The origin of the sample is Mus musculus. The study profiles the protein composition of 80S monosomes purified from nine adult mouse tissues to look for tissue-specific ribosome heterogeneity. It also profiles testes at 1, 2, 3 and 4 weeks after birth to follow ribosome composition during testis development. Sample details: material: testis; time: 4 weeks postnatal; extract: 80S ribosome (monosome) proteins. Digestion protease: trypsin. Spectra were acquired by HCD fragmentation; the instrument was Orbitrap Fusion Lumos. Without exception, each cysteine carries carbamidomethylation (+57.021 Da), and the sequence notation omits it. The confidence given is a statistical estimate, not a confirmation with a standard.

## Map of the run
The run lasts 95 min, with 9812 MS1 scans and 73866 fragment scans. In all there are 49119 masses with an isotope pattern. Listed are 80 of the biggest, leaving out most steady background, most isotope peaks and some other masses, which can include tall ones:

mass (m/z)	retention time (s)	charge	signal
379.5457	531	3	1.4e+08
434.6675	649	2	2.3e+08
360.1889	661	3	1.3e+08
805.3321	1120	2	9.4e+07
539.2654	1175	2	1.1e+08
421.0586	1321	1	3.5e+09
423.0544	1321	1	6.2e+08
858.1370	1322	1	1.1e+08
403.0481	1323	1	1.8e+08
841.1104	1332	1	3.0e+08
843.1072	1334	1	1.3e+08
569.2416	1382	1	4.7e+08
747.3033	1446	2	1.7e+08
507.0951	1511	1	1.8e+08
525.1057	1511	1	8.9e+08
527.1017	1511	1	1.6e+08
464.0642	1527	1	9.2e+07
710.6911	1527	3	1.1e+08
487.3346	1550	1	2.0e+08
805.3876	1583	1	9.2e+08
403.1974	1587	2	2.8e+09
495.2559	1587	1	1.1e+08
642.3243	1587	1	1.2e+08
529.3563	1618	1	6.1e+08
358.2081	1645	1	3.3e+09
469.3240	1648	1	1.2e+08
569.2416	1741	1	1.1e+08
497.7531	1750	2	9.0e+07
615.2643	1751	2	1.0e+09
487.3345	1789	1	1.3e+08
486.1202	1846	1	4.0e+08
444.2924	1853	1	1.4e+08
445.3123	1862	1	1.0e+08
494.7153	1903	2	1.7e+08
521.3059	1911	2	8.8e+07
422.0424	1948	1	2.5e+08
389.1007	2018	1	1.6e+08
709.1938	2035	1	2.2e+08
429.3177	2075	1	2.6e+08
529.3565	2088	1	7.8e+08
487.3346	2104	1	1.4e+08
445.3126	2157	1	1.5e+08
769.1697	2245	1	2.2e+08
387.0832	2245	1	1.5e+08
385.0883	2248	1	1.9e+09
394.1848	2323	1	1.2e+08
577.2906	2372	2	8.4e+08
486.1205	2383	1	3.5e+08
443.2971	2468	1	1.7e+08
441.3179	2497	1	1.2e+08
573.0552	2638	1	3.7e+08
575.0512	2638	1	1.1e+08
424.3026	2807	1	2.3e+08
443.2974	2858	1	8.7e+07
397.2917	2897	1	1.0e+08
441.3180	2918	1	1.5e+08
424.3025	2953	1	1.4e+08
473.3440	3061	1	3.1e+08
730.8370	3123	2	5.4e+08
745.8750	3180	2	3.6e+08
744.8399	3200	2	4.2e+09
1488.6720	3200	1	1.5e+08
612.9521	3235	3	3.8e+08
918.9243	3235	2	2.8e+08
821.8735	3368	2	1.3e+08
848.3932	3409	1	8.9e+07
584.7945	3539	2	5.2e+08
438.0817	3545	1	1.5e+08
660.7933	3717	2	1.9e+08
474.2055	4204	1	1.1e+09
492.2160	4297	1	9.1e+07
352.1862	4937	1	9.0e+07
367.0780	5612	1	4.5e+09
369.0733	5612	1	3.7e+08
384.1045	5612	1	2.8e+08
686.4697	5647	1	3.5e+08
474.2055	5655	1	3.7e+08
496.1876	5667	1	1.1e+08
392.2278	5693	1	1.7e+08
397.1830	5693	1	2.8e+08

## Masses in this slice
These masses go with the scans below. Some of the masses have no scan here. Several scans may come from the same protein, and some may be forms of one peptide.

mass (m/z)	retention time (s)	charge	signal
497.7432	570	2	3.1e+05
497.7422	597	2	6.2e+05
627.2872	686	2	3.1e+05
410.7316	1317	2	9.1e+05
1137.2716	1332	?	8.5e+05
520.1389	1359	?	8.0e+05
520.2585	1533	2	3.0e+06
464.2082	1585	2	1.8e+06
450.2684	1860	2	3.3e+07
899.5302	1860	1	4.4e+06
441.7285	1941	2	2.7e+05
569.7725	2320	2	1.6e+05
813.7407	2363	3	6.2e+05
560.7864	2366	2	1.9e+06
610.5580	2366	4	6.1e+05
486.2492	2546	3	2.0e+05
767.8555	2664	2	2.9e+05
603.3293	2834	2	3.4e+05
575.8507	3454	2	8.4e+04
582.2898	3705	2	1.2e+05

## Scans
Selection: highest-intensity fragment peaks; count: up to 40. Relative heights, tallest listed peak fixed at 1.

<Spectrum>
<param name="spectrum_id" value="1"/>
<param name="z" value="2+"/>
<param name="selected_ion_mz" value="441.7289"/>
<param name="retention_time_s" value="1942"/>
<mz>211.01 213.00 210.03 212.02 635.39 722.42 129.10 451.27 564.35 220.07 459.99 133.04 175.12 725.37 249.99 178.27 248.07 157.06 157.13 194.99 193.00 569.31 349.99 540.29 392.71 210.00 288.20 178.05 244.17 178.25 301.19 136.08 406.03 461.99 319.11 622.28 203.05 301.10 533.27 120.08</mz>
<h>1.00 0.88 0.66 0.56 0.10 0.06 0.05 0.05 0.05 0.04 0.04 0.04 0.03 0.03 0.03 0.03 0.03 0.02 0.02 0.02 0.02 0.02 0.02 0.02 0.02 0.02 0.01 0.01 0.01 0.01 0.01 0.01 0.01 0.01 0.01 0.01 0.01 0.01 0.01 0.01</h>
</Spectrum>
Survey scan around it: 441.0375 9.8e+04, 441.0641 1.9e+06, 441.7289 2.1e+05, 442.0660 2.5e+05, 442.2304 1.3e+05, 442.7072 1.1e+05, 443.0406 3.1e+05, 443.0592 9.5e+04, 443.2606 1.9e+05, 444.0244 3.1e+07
Explained peaks:
  175.12 y1
  288.20 y2
  451.27 y3
  564.35 y4
  635.39 y5
  722.42 y6
  248.07 b2
  319.11 b3
  301.10 b3-H2O
  133.04 a1
  220.07 a2
  136.08 immonium Y
Assignment: CSALYLR, probability 90%

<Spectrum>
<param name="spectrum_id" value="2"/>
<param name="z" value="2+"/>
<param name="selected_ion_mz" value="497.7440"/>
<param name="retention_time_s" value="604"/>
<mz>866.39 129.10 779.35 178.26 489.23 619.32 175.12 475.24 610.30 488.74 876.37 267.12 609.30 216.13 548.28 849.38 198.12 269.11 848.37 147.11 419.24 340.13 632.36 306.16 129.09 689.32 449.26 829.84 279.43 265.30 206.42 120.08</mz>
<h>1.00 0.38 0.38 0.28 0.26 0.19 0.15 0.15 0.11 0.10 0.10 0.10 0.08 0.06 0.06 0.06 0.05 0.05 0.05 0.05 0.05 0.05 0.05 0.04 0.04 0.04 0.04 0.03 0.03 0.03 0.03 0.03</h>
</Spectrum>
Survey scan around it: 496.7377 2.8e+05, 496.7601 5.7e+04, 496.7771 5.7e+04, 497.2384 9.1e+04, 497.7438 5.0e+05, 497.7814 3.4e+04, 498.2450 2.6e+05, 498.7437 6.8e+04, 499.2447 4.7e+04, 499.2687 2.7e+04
Explained peaks:
  175.12 y1
  306.16 y2
  419.24 y3
  548.28 y4
  619.32 y5
  779.35 y6
  866.39 y7
  216.13 b2
  689.32 b6
  848.37 y7-H2O
  198.12 b2-H2O
  488.74 precursor-H2O²⁺
  489.23 precursor-NH3²⁺
  849.38 y7-H2O iso1
Assignment: KSCAEIMR, probability 99%

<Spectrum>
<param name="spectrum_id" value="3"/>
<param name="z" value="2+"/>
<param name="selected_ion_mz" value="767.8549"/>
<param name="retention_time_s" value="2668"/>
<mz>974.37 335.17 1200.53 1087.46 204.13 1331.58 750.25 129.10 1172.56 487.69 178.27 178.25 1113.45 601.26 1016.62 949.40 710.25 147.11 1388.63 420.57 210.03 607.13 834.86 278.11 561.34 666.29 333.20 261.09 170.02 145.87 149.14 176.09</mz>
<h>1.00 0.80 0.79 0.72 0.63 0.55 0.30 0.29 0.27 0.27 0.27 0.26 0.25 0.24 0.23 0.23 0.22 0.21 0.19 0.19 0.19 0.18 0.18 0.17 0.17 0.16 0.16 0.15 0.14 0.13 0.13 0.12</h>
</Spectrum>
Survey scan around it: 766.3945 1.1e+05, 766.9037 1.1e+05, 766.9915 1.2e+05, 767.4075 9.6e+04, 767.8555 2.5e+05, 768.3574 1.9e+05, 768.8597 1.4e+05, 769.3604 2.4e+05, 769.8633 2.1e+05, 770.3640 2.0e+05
Explained peaks:
  147.11 y1
  204.13 y2
  335.17 y3
  561.34 y5
  601.26 b5
  974.37 b8
  487.69 b8²⁺
  1087.46 b9
  1200.53 b10
  1331.58 b11
  666.29 b11²⁺
  129.10 y1-H2O
Assignment: AREEDEEDLLMGK, probability 99%

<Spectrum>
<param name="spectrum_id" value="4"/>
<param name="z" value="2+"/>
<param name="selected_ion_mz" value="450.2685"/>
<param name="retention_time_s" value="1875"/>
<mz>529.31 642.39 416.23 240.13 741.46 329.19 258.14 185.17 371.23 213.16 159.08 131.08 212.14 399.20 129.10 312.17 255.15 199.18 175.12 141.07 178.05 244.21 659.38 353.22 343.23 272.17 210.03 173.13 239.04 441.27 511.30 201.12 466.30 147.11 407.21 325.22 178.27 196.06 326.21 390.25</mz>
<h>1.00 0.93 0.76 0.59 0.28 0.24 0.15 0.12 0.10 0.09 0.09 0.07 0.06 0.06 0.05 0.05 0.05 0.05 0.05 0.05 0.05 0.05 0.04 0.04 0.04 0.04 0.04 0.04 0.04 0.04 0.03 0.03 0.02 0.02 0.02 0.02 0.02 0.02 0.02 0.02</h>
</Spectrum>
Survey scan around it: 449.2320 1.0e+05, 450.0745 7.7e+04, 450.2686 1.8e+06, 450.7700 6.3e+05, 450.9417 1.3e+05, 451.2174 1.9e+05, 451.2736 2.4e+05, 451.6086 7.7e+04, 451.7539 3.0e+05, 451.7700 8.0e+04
Explained peaks:
  175.12 y1
  272.17 y2
  329.19 y3
  416.23 y4
  529.31 y5
  642.39 y6
  741.46 y7
  159.08 b2
  258.14 b3
  371.23 b4
  255.15 y2-NH3
  312.17 y3-NH3
  399.20 y4-NH3
  511.30 y5-H2O
  141.07 b2-H2O
  240.13 b3-H2O
  353.22 b4-H2O
  466.30 b5-H2O
  131.08 a2
  343.23 a4
  173.13 internal TV-CO
  185.17 internal VL-CO
  201.12 internal TV
  213.16 internal VL
Assignment: GTVLLSGPR, probability 99%

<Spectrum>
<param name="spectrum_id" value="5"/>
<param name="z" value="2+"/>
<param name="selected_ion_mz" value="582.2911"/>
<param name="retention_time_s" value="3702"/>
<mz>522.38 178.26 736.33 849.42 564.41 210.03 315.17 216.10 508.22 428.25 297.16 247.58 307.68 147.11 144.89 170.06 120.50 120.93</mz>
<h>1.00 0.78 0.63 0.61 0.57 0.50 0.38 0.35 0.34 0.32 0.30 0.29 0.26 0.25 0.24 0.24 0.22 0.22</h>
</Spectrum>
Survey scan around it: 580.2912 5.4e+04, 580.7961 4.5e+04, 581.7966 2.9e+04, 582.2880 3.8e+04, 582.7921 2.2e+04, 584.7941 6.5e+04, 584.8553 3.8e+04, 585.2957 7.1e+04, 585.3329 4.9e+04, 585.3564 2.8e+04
Explained peaks:
  147.11 y1
  508.22 y4
  736.33 y6
  849.42 y7
  216.10 b2
  315.17 b3
  428.25 b4
  297.16 b3-H2O
Assignment: (carb)-ATVLDLSCNK, probability 85%

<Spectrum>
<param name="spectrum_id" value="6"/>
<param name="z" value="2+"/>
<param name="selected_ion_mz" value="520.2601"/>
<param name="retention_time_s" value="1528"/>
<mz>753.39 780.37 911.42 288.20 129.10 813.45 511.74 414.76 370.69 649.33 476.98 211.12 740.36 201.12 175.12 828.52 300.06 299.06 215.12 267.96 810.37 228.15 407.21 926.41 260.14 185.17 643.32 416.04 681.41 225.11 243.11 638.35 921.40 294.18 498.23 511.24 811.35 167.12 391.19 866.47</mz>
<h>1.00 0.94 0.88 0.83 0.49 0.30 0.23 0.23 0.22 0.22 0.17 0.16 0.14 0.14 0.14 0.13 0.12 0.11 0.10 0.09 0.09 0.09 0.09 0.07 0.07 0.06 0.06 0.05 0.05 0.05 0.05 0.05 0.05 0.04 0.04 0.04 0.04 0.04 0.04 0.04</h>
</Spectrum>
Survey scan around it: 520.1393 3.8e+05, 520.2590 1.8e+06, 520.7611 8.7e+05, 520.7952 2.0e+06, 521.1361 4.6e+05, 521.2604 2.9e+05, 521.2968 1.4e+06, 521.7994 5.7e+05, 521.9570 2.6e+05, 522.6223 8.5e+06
Explained peaks:
  175.12 y1
  649.33 y5
  780.37 y6
  911.42 y7
  260.14 b2
  391.19 b3
  243.11 b2-NH3
  511.74 precursor-NH3²⁺
Assignment: KMMEIMTR, probability 99%

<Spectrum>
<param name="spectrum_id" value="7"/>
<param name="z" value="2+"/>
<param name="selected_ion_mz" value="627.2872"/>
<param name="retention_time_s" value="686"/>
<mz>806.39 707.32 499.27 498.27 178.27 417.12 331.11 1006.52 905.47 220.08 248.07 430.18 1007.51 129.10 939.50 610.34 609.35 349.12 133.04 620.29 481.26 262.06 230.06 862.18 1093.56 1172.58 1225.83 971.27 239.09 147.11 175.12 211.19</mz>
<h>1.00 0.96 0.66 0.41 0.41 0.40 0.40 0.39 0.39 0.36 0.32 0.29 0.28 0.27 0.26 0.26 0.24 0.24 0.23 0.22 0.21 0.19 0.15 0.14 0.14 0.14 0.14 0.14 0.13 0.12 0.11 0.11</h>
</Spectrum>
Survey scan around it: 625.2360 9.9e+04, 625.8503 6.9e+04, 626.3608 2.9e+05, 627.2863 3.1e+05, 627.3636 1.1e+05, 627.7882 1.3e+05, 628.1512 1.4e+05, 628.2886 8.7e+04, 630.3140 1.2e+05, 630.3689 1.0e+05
Explained peaks:
  147.11 y1
  620.29 y5
  707.32 y6
  806.39 y7
  905.47 y8
  248.07 b2
  349.12 b3
  129.10 y1-H2O
  230.06 b2-H2O
  331.11 b3-H2O
  430.18 b4-H2O
  133.04 a1
  220.08 a2
Assignment: CSTVVSSQEEK, probability 99%

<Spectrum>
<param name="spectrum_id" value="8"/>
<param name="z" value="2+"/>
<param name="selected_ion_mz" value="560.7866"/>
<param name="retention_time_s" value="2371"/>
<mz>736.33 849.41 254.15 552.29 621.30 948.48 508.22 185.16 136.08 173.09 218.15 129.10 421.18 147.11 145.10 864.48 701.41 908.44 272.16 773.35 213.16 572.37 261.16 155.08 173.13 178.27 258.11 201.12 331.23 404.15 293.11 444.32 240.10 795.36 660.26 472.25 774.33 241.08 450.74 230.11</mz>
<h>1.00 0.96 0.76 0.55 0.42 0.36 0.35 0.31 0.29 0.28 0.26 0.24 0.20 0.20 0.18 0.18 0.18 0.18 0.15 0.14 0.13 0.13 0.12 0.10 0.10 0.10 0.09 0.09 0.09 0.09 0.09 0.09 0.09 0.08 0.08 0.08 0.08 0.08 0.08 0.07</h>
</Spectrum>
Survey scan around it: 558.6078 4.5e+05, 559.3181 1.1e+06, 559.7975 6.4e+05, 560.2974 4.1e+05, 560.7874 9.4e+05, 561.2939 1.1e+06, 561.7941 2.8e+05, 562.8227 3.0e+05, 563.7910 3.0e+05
Compared with scan 5, this peptide measures about 43.01 Da lighter. Shared peaks include that scan's y1, y4, y6 and y7. Moved by the same mass: that scan's b2 to 173.09, b3 to 272.16.
Explained peaks:
  147.11 y1
  261.16 y2
  421.18 y3
  508.22 y4
  621.30 y5
  736.33 y6
  849.41 y7
  948.48 y8
  173.09 b2
  272.16 b3
  129.10 y1-H2O
  155.08 b2-H2O
  254.15 b3-H2O
  145.10 a2
  173.13 internal TV-CO
  185.16 internal VL-CO
  201.12 internal TV
  213.16 internal VL
Assignment: ATVLDLSCNK, probability 99%
Apparently also in the isolation window: QEYEQLIAK (2+), giving y2 218.15, b2 258.11, y3 331.23, y4 444.32, y5 572.37, y7 864.48

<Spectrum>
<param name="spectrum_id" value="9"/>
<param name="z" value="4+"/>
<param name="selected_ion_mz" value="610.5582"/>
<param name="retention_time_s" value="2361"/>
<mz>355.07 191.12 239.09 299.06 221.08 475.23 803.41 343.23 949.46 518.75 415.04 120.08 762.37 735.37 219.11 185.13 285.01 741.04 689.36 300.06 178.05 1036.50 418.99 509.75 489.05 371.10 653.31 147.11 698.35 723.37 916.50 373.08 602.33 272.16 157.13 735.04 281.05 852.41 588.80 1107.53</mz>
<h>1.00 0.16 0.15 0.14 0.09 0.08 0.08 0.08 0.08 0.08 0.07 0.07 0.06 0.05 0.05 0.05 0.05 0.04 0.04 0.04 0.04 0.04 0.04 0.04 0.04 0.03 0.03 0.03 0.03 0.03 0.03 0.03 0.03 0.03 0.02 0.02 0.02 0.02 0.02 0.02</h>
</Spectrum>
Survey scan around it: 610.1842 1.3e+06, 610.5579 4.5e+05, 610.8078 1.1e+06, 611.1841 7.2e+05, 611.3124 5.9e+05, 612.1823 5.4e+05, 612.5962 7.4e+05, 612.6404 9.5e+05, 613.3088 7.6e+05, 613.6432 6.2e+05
Explained peaks:
  147.11 y1
  343.23 y3
  602.33 y5
  689.36 y6
  803.41 y7
  916.50 y8
  741.04 y22³⁺
  219.11 b2
  762.37 b16²⁺
  191.12 a2
  120.08 immonium F
Assignment: AFEGQAHSGKGPAGVELNSMQPVK, probability 90%
Apparently also in the isolation window: IASPEGQDYLK (2+), giving b2 185.13, b3 272.16, y6 723.37, y7 852.41, y8 949.46, y9 1036.50, y10 1107.53

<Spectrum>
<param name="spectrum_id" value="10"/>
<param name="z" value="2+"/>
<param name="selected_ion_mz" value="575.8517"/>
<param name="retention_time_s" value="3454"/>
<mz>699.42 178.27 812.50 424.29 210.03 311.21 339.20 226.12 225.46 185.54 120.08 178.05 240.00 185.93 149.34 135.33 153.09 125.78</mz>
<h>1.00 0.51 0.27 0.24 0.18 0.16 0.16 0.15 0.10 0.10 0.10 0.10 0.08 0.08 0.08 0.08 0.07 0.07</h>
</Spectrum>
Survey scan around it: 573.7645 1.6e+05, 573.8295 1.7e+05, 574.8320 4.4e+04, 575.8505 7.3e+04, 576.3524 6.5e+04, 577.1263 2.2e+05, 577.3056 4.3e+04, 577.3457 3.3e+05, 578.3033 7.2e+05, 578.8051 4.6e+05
Explained peaks:
  699.42 y7
  812.50 y8
  226.12 b3
  339.20 b4
  311.21 a4
Assignment: GPALLPLSAGVR, probability 80%

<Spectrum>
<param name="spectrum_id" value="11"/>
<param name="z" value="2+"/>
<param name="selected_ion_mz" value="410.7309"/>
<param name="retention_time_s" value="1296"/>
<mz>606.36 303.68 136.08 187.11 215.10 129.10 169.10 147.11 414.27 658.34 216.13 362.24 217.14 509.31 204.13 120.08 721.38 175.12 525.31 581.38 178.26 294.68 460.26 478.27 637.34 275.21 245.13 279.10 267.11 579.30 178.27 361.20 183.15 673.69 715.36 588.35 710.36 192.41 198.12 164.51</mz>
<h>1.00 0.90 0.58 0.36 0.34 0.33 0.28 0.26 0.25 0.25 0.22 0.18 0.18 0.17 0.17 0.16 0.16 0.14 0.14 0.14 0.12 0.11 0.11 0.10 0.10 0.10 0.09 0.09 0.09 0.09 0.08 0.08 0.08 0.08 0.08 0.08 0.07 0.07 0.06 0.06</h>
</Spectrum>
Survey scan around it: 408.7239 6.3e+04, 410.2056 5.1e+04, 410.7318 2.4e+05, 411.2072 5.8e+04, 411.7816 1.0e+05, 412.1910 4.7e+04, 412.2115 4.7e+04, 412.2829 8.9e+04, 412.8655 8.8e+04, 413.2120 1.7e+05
Explained peaks:
  147.11 y1
  275.21 y2
  362.24 y3
  509.31 y4
  606.36 y5
  303.68 y5²⁺
  721.38 y6
  361.20 y6²⁺
  215.10 b2
  129.10 y1-H2O
  588.35 y5-H2O
  294.68 y5-H2O²⁺
  187.11 a2
  198.12 internal SK-H2O
  216.13 internal SK
  217.14 internal PF-CO
  245.13 internal PF
  460.26 internal PFSK
  120.08 immonium F
Assignment: VDPFSKK, probability 99%

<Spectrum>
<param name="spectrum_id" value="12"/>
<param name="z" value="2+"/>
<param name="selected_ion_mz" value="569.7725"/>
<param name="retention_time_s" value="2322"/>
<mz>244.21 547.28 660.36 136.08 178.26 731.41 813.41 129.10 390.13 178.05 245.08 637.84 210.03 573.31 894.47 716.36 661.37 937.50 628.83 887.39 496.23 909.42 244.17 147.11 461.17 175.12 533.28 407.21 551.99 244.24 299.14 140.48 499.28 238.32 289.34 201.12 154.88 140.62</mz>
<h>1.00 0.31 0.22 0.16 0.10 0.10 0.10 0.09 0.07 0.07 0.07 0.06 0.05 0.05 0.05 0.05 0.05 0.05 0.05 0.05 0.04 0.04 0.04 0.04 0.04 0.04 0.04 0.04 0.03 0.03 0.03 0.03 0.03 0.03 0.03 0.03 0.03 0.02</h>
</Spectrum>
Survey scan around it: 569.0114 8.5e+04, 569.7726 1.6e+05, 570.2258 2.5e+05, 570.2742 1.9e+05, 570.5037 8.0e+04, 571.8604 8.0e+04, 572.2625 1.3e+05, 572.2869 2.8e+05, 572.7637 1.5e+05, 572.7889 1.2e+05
Explained peaks:
  175.12 y1
  547.28 y5
  660.36 y6
  731.41 y7
  894.47 y8
  245.08 b2
  390.13 b3-H2O
  461.17 b4-H2O
  136.08 immonium Y
Assignment: EDYALGESVR, probability 99%

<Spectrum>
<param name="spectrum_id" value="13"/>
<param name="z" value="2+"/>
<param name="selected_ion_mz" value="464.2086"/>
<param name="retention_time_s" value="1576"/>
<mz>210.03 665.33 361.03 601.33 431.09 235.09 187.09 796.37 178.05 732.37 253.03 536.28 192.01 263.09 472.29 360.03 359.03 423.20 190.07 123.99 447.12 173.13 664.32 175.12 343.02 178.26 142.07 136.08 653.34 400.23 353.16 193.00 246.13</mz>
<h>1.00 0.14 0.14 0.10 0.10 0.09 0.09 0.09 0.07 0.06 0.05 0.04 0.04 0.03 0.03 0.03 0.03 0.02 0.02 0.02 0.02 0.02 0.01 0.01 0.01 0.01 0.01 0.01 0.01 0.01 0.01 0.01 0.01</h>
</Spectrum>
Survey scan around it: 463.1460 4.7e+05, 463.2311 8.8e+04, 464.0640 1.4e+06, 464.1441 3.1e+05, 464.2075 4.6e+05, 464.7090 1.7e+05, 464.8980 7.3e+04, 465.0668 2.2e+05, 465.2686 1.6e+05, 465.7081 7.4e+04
Explained peaks:
  175.12 y1
  423.20 y3
  536.28 y4
  665.33 y5
  796.37 y6
  263.09 b2
  472.29 y4-CH4SO
  601.33 y5-CH4SO
  732.37 y6-CH4SO
  235.09 a2
Assignment: MMEIM(ox)TR, probability 99%

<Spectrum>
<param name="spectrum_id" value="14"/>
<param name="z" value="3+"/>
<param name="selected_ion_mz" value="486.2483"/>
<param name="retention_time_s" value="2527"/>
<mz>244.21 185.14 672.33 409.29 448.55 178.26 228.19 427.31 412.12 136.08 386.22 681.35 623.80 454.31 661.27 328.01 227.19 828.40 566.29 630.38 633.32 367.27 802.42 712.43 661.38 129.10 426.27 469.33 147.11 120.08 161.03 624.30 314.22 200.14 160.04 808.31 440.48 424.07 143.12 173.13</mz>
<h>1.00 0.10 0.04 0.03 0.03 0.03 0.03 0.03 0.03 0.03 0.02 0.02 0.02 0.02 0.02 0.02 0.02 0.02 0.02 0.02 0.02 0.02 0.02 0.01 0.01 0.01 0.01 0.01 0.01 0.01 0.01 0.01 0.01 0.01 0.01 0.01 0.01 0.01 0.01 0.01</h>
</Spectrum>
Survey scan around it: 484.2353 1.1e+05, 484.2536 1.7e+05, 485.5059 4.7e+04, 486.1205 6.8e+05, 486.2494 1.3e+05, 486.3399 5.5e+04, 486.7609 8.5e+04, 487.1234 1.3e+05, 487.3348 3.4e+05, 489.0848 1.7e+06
Explained peaks:
  386.22 y3
  661.38 y5
  566.29 y9²⁺
  623.80 y10²⁺
  672.33 y11²⁺
  448.55 y11³⁺
  120.08 immonium F
Assignment: LPDGHEFKFPNR, probability 80%

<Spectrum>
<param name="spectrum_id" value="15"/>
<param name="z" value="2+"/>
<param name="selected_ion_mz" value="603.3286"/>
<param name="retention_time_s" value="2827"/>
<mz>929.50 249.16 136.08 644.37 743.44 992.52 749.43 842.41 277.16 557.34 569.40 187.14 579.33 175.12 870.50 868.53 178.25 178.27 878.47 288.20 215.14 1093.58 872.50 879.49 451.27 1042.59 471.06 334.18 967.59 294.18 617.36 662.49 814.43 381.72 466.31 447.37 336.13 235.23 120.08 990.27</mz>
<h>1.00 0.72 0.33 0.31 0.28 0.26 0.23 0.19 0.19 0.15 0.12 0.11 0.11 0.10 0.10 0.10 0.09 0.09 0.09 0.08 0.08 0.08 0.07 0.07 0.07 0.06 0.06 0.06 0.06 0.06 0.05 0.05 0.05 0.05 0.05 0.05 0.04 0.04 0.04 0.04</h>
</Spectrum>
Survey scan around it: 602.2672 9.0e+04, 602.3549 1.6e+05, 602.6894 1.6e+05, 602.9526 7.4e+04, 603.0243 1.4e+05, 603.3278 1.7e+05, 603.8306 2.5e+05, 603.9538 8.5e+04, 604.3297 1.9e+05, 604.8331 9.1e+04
Explained peaks:
  175.12 y1
  288.20 y2
  557.34 y5
  644.37 y6
  743.44 y7
  872.50 y8
  929.50 y9
  1042.59 y10
  277.16 b2
  334.18 b3
  249.16 a2
  136.08 immonium Y
Assignment: YIGEVSPTALR, probability 99%

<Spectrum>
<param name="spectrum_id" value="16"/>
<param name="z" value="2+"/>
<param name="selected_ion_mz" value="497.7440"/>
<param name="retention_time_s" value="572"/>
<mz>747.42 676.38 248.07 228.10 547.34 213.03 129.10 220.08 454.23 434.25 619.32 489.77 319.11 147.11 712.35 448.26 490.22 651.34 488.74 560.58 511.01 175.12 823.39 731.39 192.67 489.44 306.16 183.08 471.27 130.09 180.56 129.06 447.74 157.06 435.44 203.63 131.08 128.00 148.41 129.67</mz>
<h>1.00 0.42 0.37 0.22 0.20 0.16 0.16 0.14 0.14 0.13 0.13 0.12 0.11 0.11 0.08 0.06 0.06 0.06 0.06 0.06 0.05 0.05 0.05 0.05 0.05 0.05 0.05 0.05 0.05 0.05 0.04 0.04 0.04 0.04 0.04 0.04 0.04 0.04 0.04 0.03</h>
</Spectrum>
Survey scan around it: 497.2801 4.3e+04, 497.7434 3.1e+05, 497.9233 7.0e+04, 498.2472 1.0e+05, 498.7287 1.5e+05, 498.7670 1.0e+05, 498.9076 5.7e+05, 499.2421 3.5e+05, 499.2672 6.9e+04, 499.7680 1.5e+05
Explained peaks:
  147.11 y1
  434.25 y3
  547.34 y4
  676.38 y5
  747.42 y6
  454.23 y7²⁺
  248.07 b2
  319.11 b3
  129.10 y1-H2O
  130.09 y1-NH3
  220.08 a2
  488.74 precursor-H2O²⁺
Assignment: SCAEIMRK, probability 99%

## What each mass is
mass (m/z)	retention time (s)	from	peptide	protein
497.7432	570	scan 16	SCAEIMRK	Cypt12
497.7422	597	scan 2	KSCAEIMR	Cypt12
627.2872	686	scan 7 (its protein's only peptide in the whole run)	CSTVVSSQEEK	Ankhd1 (rests on one peptide)
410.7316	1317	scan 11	VDPFSKK	Rps3a
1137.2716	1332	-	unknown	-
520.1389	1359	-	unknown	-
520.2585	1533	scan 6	KMMEIMTR	Rps3a
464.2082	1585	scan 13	MMEIM(ox)TR	Rps3a
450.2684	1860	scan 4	GTVLLSGPR	Rpl18
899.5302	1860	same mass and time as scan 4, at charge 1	GTVLLSGPR	Rpl18
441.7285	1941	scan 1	CSALYLR	Pgp
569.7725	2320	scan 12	EDYALGESVR	Rnf126
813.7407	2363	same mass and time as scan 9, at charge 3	AFEGQAHSGKGPAGVELNSMQPVK	Slc2a3
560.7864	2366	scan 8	ATVLDLSCNK	Lrrc59
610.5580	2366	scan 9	AFEGQAHSGKGPAGVELNSMQPVK	Slc2a3
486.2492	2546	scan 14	LPDGHEFKFPNR (uncertain)	Lgals1, if the peptide is right
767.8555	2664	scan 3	AREEDEEDLLMGK	Calr3
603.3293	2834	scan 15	YIGEVSPTALR	Slc2a3
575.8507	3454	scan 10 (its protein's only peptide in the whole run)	GPALLPLSAGVR (uncertain)	Tesmin, if the peptide is right (rests on one peptide)
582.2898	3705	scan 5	(carb)-ATVLDLSCNK	Lrrc59

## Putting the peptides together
- Scans 2 and 16: 2 peptides of Cysteine-rich perinuclear theca 12 (Cypt12, Q9DAR6). These scans cover residues 47-55 of its 119 residues.
- Scans 6, 11 and 13: 3 peptides of Small ribosomal subunit protein eS1 (Rps3a, P97351). These scans cover residues 22-28 and 167-174 of its 264 residues.
- Scans 9 and 15: 2 peptides of Solute carrier family 2, facilitated glucose transporter member 3 (Slc2a3, P32037). These scans cover residues 141-151 and 464-487 of its 493 residues.